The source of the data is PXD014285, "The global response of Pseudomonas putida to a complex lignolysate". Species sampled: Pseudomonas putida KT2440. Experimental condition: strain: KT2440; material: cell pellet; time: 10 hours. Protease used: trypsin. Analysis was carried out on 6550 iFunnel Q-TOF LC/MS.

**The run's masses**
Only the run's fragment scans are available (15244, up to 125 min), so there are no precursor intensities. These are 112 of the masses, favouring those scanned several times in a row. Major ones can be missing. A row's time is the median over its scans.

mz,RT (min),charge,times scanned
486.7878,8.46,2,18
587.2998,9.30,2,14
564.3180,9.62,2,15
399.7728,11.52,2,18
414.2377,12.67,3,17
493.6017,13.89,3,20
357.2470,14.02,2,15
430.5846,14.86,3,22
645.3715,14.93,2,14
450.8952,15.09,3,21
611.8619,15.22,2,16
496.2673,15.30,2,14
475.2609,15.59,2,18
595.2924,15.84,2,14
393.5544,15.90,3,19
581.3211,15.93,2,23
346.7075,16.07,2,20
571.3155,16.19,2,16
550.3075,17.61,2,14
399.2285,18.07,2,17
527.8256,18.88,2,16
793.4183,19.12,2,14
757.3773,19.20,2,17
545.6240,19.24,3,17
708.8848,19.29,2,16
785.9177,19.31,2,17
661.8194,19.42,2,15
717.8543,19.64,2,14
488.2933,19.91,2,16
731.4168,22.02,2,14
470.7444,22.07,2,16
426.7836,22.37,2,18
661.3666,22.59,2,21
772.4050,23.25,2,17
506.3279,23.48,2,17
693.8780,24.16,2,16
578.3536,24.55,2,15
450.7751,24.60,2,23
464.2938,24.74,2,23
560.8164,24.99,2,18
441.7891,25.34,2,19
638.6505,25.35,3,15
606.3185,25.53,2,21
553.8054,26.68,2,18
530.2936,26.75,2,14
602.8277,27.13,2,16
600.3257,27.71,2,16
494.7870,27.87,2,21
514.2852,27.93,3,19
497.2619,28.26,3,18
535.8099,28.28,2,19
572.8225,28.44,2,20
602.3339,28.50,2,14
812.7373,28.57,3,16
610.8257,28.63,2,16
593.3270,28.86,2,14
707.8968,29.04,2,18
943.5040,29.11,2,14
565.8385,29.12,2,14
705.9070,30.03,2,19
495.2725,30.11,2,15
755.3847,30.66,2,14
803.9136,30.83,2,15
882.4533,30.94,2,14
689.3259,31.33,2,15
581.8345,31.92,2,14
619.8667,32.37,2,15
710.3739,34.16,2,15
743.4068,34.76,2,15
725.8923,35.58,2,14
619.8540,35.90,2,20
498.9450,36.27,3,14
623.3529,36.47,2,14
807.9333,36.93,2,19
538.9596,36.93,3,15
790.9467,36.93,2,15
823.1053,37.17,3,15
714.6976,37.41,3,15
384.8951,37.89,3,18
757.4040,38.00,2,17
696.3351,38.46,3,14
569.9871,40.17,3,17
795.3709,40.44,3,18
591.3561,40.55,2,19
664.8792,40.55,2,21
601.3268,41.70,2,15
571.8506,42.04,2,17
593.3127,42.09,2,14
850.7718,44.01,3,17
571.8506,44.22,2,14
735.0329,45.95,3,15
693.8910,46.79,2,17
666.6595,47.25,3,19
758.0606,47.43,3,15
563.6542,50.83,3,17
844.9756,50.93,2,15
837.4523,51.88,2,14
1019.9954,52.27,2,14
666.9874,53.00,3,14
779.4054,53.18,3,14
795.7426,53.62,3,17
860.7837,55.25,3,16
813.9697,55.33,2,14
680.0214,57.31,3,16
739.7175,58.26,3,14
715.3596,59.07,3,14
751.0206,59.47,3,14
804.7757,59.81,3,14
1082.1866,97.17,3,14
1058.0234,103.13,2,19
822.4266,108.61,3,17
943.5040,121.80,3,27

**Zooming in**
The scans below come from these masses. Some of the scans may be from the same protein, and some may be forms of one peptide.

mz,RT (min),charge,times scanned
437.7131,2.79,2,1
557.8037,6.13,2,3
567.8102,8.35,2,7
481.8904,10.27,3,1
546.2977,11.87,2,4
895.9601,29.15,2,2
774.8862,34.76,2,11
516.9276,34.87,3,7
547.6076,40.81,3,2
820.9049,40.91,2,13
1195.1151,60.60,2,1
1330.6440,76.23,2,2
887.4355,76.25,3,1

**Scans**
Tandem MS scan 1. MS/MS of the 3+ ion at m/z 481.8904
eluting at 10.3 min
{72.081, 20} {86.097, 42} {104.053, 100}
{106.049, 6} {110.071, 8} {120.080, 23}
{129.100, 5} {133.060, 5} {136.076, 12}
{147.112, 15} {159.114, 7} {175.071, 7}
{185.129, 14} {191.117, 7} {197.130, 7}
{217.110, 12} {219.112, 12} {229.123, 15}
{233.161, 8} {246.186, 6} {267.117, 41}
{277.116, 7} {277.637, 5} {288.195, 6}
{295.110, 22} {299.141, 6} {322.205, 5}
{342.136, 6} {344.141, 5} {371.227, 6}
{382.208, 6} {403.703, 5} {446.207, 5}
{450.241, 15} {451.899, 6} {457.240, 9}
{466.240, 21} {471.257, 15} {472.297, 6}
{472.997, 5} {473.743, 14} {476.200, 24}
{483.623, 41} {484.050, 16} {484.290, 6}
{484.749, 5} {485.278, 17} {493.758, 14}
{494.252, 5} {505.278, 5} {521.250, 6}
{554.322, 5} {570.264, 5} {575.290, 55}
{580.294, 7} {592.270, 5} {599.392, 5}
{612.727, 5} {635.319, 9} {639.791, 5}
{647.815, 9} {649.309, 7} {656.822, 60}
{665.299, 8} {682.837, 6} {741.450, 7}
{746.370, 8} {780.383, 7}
Call: MYYSHSGFPGGIK - 99%
Ion assignments:
m/z 86.097: immonium L/I
m/z 104.053: immonium M
m/z 110.071: immonium H
m/z 120.080: immonium F
m/z 136.076: immonium Y
m/z 147.112: y1
m/z 159.114: y3++
m/z 267.117: a2
m/z 295.110: b2
m/z 450.241: y9++
m/z 484.749: y10-H2O++
m/z 493.758: y10++
m/z 575.290: y11++
m/z 647.815: y12-H2O++
m/z 656.822: y12++

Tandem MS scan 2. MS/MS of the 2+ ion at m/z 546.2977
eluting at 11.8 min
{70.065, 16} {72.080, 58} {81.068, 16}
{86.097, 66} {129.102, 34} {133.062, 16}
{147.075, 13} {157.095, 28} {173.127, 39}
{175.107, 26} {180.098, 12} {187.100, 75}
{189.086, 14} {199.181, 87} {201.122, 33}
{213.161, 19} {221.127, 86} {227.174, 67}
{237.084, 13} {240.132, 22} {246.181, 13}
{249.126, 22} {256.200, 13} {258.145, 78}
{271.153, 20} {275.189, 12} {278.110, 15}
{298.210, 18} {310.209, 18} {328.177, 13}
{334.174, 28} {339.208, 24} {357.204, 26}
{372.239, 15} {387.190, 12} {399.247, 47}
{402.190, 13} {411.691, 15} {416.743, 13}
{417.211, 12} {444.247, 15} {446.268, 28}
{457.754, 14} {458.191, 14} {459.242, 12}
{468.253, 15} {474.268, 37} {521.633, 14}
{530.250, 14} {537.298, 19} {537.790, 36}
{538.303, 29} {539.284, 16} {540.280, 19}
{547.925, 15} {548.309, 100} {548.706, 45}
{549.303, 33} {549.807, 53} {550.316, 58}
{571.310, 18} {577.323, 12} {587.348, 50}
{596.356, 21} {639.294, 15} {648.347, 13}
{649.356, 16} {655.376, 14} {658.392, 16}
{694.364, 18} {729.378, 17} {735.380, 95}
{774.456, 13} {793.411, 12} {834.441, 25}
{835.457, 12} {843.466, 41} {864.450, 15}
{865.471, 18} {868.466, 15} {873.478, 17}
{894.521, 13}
Call: GVTVSAMTGLR - 90%
Ion assignments:
m/z 72.080: immonium V
m/z 86.097: immonium L/I
m/z 129.102: a2
m/z 157.095: b2
m/z 240.132: b3-H2O
m/z 258.145: b3
m/z 339.208: b4-H2O
m/z 444.247: b5
m/z 446.268: y4
m/z 459.242: y9-H2O++
m/z 468.253: y9++
m/z 537.298: prec-H2O++
m/z 537.790: prec-NH3++
m/z 577.323: y5
m/z 648.347: y6
m/z 735.380: y7
m/z 834.441: y8

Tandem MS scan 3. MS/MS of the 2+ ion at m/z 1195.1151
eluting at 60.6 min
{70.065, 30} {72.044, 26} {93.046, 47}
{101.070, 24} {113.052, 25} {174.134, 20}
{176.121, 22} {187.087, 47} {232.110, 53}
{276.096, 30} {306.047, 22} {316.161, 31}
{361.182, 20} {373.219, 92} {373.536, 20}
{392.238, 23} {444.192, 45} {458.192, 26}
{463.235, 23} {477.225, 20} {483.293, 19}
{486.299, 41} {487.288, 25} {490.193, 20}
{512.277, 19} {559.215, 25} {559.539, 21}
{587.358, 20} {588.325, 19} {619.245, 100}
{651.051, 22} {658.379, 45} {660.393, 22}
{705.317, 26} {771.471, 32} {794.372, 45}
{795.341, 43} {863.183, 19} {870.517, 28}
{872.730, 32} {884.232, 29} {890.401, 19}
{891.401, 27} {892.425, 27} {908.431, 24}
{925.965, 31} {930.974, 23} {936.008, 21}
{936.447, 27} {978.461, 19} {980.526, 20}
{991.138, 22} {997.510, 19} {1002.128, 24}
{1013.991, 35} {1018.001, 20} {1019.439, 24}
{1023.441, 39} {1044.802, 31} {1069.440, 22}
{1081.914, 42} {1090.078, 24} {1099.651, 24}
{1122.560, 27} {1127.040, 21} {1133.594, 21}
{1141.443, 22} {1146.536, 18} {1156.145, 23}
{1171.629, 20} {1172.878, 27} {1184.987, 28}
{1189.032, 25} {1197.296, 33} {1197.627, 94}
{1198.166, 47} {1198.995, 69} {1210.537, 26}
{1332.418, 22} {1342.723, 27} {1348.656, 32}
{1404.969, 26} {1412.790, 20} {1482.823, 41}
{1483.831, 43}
Call: AAAFDGNFIAANQIDVLATLPTR - 90%
Ion assignments:
m/z 70.065: immonium P
m/z 101.070: immonium Q
m/z 361.182: b4
m/z 373.219: y3
m/z 486.299: y4
m/z 587.358: y5
m/z 658.379: y6
m/z 771.471: y7
m/z 890.401: b9-NH3
m/z 978.461: b10
m/z 1146.536: b12-NH3
m/z 1482.823: y14
m/z 1483.831: y14 M+1

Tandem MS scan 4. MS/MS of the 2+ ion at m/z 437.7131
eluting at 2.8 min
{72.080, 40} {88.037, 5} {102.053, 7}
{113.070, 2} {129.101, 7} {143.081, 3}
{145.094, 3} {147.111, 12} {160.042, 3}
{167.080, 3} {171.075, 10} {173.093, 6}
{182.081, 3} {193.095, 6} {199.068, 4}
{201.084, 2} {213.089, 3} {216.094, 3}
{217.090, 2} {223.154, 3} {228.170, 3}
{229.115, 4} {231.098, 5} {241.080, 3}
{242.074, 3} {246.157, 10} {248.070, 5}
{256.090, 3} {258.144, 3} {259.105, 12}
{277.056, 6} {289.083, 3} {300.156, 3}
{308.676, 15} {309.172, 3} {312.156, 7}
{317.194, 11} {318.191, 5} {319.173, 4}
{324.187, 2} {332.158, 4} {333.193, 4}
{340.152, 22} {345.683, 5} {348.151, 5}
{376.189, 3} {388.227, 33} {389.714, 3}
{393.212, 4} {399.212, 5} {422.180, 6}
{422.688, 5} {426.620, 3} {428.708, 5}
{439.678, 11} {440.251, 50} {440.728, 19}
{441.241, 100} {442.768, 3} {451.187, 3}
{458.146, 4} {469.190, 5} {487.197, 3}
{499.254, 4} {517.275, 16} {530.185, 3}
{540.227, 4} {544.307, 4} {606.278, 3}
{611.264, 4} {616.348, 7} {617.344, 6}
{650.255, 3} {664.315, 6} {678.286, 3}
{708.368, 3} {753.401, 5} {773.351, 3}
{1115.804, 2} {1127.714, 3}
Call: EEVEAAAR - 98%
Ion assignments:
m/z 72.080: immonium V
m/z 231.098: a2
m/z 241.080: b2-H2O
m/z 246.157: y2
m/z 300.156: int VEA
m/z 308.676: y6++
m/z 317.194: y3
m/z 340.152: b3-H2O
m/z 388.227: y4
m/z 428.708: prec-H2O++
m/z 469.190: b4-H2O
m/z 517.275: y5
m/z 540.227: b5-H2O
m/z 611.264: b6-H2O
m/z 616.348: y6

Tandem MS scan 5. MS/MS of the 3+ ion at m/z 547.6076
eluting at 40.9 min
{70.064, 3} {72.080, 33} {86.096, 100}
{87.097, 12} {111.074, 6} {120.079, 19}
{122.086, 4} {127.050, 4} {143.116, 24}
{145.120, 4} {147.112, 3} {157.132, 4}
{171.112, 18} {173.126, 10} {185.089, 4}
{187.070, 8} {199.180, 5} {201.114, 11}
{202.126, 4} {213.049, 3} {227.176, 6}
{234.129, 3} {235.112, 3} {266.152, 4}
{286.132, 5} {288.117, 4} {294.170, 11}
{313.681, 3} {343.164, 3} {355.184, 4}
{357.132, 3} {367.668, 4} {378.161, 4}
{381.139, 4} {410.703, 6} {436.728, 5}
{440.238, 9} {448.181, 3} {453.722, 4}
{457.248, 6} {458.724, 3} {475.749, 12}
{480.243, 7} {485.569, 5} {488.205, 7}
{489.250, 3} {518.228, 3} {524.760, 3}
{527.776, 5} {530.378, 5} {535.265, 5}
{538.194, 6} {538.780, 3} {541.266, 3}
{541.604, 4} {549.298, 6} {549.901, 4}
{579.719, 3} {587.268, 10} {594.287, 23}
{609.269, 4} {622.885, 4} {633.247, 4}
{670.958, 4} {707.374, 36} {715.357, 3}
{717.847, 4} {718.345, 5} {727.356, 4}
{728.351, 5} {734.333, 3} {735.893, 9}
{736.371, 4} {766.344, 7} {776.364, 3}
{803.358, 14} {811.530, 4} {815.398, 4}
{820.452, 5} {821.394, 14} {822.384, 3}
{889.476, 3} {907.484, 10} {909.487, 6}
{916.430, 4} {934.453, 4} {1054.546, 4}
Call: AVEGTEFSILNDAFK - 99%
Ion assignments:
m/z 72.080: immonium V
m/z 86.096: immonium L/I
m/z 120.079: immonium F
m/z 143.116: a2
m/z 147.112: y1
m/z 171.112: b2
m/z 187.070: int EG
m/z 199.180: int IL-CO
m/z 227.176: int IL
m/z 288.117: int EGT
m/z 378.161: int TEF
m/z 448.181: int NDAF
m/z 480.243: y4
m/z 527.776: y9++
m/z 541.604: prec-H2O+++
m/z 587.268: b6
m/z 594.287: y5
m/z 707.374: y6
m/z 734.333: b7
m/z 803.358: b8-H2O
m/z 820.452: y7
m/z 889.476: y8-H2O
m/z 907.484: y8
m/z 916.430: b9-H2O
m/z 934.453: b9
m/z 1054.546: y9

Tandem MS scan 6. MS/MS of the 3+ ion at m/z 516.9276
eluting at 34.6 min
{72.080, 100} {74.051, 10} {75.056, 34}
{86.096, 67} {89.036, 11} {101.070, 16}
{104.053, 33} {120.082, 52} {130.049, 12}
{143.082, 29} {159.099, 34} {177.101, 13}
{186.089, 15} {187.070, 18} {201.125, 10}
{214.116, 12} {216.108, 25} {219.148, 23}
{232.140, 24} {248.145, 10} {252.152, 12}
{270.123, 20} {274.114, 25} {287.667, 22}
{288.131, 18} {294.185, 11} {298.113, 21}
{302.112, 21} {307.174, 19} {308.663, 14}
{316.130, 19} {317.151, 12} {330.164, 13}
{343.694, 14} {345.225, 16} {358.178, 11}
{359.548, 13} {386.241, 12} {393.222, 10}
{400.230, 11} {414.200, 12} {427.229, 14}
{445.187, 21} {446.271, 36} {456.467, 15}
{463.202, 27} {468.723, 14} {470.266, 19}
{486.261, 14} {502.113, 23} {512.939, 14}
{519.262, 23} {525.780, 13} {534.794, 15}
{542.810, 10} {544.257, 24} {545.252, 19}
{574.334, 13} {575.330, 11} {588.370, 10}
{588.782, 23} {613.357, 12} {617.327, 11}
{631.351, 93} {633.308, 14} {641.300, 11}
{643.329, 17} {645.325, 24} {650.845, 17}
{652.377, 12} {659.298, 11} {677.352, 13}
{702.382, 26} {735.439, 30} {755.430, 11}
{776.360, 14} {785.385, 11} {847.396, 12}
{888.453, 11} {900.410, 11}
Call: EWFVVDAAGQTLGR - 99%
Ion assignments:
m/z 72.080: immonium V
m/z 86.096: immonium L/I
m/z 101.070: immonium Q
m/z 120.082: immonium F
m/z 143.082: int AA
m/z 186.089: int GQ
m/z 187.070: int DA
m/z 232.140: y2
m/z 287.667: y5++
m/z 288.131: a2
m/z 298.113: b2-H2O
m/z 307.174: y6-H2O++
m/z 316.130: b2
m/z 345.225: y3
m/z 445.187: b3-H2O
m/z 446.271: y4
m/z 463.202: b3
m/z 534.794: y11-H2O++
m/z 544.257: b4-H2O
m/z 574.334: y5
m/z 617.327: y12++
m/z 631.351: y6
m/z 643.329: b5-H2O
m/z 702.382: y7
m/z 776.360: b6
m/z 847.396: b7
m/z 888.453: y9
m/z 900.410: b8-H2O

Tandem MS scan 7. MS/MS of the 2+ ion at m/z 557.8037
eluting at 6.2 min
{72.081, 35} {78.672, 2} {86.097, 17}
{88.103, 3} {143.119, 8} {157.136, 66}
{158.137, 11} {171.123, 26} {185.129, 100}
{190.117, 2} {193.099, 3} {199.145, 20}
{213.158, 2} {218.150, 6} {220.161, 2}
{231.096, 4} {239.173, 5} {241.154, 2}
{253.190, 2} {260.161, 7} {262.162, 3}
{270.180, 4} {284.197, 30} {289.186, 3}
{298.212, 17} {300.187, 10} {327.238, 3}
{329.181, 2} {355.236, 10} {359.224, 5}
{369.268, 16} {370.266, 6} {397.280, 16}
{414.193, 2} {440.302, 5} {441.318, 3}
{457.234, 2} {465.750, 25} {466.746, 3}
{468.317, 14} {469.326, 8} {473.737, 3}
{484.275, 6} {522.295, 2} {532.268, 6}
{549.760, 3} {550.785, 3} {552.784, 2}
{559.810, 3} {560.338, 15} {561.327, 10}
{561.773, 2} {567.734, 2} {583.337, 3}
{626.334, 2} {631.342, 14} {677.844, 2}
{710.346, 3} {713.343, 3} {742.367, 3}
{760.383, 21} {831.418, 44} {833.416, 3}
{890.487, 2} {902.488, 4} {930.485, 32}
Call: AIVAEVNEAAK - 99%
Ion assignments:
m/z 72.081: immonium V
m/z 86.097: immonium L/I
m/z 157.136: a2
m/z 158.137: a2 M+1
m/z 185.129: b2
m/z 213.158: int IV
m/z 218.150: y2
m/z 284.197: b3
m/z 289.186: y3
m/z 327.238: a4
m/z 355.236: b4
m/z 457.234: y9-NH3++
m/z 465.750: y9++
m/z 484.275: b5
m/z 522.295: y10++
m/z 532.268: y5
m/z 583.337: b6
m/z 631.342: y6
m/z 742.367: y7-H2O
m/z 760.383: y7
m/z 831.418: y8
m/z 930.485: y9

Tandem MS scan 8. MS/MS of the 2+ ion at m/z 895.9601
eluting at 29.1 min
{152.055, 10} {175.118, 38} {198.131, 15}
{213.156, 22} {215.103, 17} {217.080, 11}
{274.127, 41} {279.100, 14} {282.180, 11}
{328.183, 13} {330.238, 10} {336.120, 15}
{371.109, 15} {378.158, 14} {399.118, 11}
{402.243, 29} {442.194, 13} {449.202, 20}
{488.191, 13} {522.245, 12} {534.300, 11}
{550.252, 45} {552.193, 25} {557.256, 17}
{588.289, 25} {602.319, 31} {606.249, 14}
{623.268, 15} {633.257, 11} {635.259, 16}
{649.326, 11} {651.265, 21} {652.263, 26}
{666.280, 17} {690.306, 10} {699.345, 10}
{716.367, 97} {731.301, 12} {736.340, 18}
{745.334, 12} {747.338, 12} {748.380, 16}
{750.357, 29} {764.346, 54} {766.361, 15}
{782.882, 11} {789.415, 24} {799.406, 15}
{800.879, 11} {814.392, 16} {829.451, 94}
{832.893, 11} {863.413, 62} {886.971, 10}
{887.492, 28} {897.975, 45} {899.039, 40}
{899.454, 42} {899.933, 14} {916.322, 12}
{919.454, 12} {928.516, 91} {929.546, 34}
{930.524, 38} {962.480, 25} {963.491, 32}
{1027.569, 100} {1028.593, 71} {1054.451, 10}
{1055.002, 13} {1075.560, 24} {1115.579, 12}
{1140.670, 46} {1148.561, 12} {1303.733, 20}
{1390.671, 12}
Call: VDTGDYIVVINAEQVR - 99%
Ion assignments:
m/z 175.118: y1
m/z 215.103: b2
m/z 217.080: int DT
m/z 336.120: int GDY
m/z 402.243: y3
m/z 449.202: int GDYI
m/z 488.191: b5
m/z 602.319: y5
m/z 623.268: a6
m/z 633.257: b6-H2O
m/z 651.265: b6
m/z 699.345: y6-NH3
m/z 716.367: y6
m/z 764.346: b7
m/z 829.451: y7
m/z 863.413: b8
m/z 886.971: prec-H2O++
m/z 928.516: y8
m/z 962.480: b9
m/z 1027.569: y9
m/z 1075.560: b10
m/z 1140.670: y10
m/z 1303.733: y11

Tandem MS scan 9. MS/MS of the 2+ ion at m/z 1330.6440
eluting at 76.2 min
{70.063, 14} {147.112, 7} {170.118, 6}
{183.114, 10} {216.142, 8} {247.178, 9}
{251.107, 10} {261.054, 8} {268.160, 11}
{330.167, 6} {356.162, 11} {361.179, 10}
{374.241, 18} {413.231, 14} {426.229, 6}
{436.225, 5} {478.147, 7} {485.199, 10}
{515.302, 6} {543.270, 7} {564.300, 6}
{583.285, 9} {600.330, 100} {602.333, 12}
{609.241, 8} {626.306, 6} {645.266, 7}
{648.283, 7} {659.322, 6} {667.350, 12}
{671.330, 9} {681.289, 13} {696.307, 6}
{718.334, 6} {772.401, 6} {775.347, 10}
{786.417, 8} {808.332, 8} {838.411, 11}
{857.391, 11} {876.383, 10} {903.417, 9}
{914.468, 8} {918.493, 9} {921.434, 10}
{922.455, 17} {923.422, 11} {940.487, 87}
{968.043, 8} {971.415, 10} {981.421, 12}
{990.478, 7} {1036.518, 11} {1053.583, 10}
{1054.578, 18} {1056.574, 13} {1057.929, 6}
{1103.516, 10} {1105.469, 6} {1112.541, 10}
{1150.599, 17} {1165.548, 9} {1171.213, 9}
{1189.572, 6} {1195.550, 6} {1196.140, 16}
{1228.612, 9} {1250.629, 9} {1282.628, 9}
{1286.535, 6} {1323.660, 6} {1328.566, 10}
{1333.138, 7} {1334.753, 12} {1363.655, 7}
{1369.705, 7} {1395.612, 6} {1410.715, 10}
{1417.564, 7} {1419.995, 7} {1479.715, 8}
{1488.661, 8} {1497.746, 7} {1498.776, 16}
Call: ITDYADELLESLDELPGWPEQVK - 99%
Ion assignments:
m/z 70.063: immonium P
m/z 147.112: y1
m/z 330.167: b3
m/z 374.241: y3
m/z 600.330: y5
m/z 786.417: y6
m/z 808.332: b7
m/z 903.417: b8-H2O
m/z 918.493: y16-NH3++
m/z 921.434: b8
m/z 940.487: y8
m/z 1053.583: y9
m/z 1363.655: b12
m/z 1410.715: y12
m/z 1497.746: y13

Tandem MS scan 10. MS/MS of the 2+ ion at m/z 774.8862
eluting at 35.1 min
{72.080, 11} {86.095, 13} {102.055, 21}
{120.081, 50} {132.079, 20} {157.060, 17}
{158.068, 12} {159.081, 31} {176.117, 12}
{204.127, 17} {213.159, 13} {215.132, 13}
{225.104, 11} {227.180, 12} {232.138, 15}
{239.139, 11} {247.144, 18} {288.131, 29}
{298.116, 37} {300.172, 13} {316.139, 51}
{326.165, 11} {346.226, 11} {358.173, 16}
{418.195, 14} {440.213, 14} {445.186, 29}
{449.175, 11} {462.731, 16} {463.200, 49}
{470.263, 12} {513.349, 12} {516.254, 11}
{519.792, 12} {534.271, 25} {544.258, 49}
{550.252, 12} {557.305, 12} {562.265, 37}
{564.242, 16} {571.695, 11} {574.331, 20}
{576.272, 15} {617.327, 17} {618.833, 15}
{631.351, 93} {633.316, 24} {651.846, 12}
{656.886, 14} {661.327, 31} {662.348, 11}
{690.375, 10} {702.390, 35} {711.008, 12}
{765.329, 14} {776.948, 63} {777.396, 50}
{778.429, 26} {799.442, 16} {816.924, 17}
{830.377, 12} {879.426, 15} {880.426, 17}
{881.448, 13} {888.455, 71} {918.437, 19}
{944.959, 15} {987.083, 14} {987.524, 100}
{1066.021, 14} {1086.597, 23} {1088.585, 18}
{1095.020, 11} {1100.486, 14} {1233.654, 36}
The same neutral mass as scan 6, in a different charge state. Shared peaks include scan 6's b3, y2, y5, y6, y7, y9 and y12++.
Call: EWFVVDAAGQTLGR - 99%
Ion assignments:
m/z 72.080: immonium V
m/z 86.095: immonium L/I
m/z 102.055: a1
m/z 120.081: immonium F
m/z 232.138: y2
m/z 247.144: int FV
m/z 288.131: a2
m/z 298.116: b2-H2O
m/z 358.173: int AGQT
m/z 445.186: b3-H2O
m/z 463.200: b3
m/z 534.271: a4
m/z 544.258: b4-H2O
m/z 557.305: y5-NH3
m/z 562.265: b4
m/z 574.331: y5
m/z 617.327: y12++
m/z 631.351: y6
m/z 661.327: b5
m/z 702.390: y7
m/z 888.455: y9
m/z 918.437: b8
m/z 987.524: y10
m/z 1086.597: y11
m/z 1233.654: y12

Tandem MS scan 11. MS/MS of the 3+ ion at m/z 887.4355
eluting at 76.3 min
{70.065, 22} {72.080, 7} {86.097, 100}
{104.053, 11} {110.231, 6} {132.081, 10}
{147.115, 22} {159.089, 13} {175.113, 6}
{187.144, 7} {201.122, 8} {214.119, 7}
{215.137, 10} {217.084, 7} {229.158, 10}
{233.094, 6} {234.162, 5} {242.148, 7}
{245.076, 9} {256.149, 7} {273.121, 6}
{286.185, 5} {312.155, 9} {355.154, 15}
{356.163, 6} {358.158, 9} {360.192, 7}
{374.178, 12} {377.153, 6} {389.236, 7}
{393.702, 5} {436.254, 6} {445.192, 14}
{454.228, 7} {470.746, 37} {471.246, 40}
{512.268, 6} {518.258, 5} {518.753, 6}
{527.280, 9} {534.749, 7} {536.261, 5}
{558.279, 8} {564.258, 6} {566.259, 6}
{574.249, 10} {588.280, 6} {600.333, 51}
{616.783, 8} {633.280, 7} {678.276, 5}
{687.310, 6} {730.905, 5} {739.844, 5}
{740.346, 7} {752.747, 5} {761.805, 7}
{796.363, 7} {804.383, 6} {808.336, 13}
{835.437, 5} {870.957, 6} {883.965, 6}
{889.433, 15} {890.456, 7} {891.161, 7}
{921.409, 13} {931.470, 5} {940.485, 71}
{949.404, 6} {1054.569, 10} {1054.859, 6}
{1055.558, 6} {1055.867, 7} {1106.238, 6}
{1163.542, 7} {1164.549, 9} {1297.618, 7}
The same neutral mass as scan 9, in a different charge state and at about the same time. Shared peaks include scan 9's b7, y1, y5 and y8.
Call: ITDYADELLESLDELPGWPEQVK - 90%
Ion assignments:
m/z 70.065: immonium P
m/z 72.080: immonium V
m/z 86.097: immonium L/I
m/z 147.115: y1
m/z 159.089: immonium W
m/z 187.144: a2
m/z 201.122: int SL
m/z 215.137: b2
m/z 229.158: y2-NH3
m/z 245.076: int DE
m/z 312.155: b3-H2O
m/z 358.158: int DEL
m/z 445.192: int ESLD
m/z 454.228: int PEQV
m/z 470.746: y8++
m/z 471.246: int DELL
m/z 527.280: y9++
m/z 564.258: b5
m/z 600.333: y5
m/z 808.336: b7
m/z 921.409: b8
m/z 940.485: y8
m/z 1163.542: b10
m/z 1164.549: b10 M+1
m/z 1297.618: y11

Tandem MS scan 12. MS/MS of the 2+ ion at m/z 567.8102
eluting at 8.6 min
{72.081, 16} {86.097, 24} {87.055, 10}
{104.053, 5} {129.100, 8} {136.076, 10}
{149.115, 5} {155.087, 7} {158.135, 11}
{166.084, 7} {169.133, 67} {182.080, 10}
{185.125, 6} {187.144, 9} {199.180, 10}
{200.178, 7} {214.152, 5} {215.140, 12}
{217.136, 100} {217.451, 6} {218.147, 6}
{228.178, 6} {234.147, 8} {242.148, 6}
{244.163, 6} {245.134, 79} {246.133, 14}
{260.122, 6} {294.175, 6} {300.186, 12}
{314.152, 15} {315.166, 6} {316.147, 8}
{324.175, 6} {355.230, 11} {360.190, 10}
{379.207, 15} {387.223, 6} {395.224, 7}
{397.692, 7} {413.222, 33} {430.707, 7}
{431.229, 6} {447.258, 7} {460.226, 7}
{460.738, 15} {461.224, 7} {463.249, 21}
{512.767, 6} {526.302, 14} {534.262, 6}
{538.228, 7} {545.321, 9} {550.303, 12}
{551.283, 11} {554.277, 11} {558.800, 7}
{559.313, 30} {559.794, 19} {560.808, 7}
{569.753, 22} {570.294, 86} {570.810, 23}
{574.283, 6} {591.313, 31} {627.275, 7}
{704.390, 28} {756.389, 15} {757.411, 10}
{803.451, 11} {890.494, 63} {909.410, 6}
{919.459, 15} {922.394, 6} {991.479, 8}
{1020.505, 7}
Call: LMSVIQGATSK - 99%
Ion assignments:
m/z 72.081: immonium V
m/z 86.097: immonium L/I
m/z 104.053: immonium M
m/z 217.136: a2
m/z 234.147: y2
m/z 242.148: int IQ
m/z 245.134: b2
m/z 260.122: int ATS
m/z 314.152: b3-H2O
m/z 413.222: b4-H2O
m/z 431.229: b4
m/z 463.249: y5
m/z 526.302: b5-H2O
m/z 558.800: prec-H2O++
m/z 574.283: y6-NH3
m/z 591.313: y6
m/z 704.390: y7
m/z 803.451: y8
m/z 890.494: y9

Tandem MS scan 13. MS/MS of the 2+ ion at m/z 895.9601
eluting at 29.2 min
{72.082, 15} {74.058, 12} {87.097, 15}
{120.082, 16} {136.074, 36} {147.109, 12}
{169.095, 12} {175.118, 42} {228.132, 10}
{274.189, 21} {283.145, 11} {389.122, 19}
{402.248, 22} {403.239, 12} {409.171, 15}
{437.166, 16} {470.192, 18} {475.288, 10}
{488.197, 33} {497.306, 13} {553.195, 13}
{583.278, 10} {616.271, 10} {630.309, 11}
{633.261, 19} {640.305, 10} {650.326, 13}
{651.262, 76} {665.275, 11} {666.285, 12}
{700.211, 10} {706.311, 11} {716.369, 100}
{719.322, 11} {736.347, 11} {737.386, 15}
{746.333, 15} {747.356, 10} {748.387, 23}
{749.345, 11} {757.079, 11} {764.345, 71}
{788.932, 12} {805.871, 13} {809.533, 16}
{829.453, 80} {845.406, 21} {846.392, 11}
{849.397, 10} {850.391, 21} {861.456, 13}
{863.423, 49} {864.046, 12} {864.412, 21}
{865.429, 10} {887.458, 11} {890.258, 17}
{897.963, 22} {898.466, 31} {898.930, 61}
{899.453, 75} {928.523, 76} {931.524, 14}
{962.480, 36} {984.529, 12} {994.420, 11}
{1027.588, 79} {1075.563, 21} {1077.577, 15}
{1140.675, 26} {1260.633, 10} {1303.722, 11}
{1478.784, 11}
The same precursor as scan 8 and at about the same time. Recurring here: that scan's y1, y3, y6, y7, y8, y9, y10 and y11.
Call: VDTGDYIVVINAEQVR - 99%
Ion assignments:
m/z 72.082: immonium V
m/z 136.074: immonium Y
m/z 175.118: y1
m/z 228.132: int IN
m/z 274.189: y2
m/z 402.248: y3
m/z 437.166: int TGDY
m/z 470.192: b5-H2O
m/z 475.288: int YIVV
m/z 488.197: b5
m/z 633.261: b6-H2O
m/z 651.262: b6
m/z 716.369: y6
m/z 736.347: a7
m/z 746.333: b7-H2O
m/z 764.345: b7
m/z 788.932: y14++
m/z 829.453: y7
m/z 845.406: b8-H2O
m/z 863.423: b8
m/z 887.458: prec-NH3++
m/z 928.523: y8
m/z 962.480: b9
m/z 1027.588: y9
m/z 1075.563: b10
m/z 1140.675: y10
m/z 1260.633: b12
m/z 1303.722: y11

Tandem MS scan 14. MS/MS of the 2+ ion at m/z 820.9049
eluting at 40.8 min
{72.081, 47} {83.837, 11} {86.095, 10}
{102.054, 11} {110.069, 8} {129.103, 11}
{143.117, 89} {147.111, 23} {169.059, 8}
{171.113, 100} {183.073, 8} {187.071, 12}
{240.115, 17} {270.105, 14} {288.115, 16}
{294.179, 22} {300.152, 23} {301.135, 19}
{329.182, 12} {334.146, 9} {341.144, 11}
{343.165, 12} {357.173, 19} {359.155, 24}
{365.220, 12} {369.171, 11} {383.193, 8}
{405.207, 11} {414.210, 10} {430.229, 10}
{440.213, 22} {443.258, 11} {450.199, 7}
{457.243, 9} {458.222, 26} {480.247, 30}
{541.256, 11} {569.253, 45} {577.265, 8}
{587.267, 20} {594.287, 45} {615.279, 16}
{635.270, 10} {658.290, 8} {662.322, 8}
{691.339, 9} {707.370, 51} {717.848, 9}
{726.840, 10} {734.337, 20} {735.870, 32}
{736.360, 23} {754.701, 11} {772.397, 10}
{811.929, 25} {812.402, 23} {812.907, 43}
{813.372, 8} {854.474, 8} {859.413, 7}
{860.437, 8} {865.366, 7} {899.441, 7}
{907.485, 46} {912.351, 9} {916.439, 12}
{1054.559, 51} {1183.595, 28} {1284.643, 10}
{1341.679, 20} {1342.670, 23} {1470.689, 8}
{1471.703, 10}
Same neutral mass as scan 5, in a different charge state and at about the same time. Recurring here: scan 5's b6, b7, y1, y4, y5, y6, y8 and y9.
Call: AVEGTEFSILNDAFK - 99%
Ion assignments:
m/z 72.081: immonium V
m/z 86.095: immonium L/I
m/z 102.054: immonium E
m/z 129.103: y1-H2O
m/z 143.117: a2
m/z 147.111: y1
m/z 169.059: int EG-H2O
m/z 171.113: b2
m/z 187.071: int EG
m/z 294.179: y2
m/z 300.152: b3
m/z 329.182: a4
m/z 357.173: b4
m/z 365.220: y3
m/z 430.229: a5
m/z 440.213: b5-H2O
m/z 458.222: b5
m/z 480.247: y4
m/z 569.253: b6-H2O
m/z 577.265: y5-NH3
m/z 587.267: b6
m/z 594.287: y5
m/z 662.322: y12-H2O++
m/z 707.370: y6
m/z 726.840: y13-H2O++
m/z 734.337: b7
m/z 735.870: y13++
m/z 812.402: prec-NH3++
m/z 812.907: prec-NH3++ M+1
m/z 907.485: y8
m/z 916.439: b9-H2O
m/z 1054.559: y9
m/z 1183.595: y10
m/z 1284.643: y11
m/z 1341.679: y12
m/z 1470.689: y13
m/z 1471.703: y13 M+1

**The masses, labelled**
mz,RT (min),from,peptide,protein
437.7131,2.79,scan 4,EEVEAAAR,leuS
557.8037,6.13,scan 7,AIVAEVNEAAK,rplJ
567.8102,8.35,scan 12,LMSVIQGATSK,rplJ
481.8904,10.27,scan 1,MYYSHSGFPGGIK,rplM
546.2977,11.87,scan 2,GVTVSAMTGLR,rplJ
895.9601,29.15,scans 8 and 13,VDTGDYIVVINAEQVR,rplM
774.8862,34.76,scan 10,EWFVVDAAGQTLGR,rplM
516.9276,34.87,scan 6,EWFVVDAAGQTLGR,rplM
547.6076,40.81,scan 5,AVEGTEFSILNDAFK,rplJ
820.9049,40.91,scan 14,AVEGTEFSILNDAFK,rplJ
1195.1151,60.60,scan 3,AAAFDGNFIAANQIDVLATLPTR,rplJ
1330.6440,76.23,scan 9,ITDYADELLESLDELPGWPEQVK,leuS
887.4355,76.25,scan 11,ITDYADELLESLDELPGWPEQVK,leuS

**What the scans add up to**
- Scans 1, 6, 8, 10 and 13: 3 peptides of Large ribosomal subunit protein uL13 (rplM, Q88N97). These scans cover residues 14-27, 48-63 and 73-85 of its 142 residues.
- Scans 2, 3, 5, 7, 12 and 14: 5 peptides of Large ribosomal subunit protein uL10 (rplJ, Q88QP3). These scans cover residues 10-20, 32-42, 63-77, 110-132 and 139-149 of its 166 residues.
- Scans 4, 9 and 11: 2 peptides of Leucine--tRNA ligase (leuS, Q88DN1). These scans cover residues 195-217 and 831-838 of its 868 residues.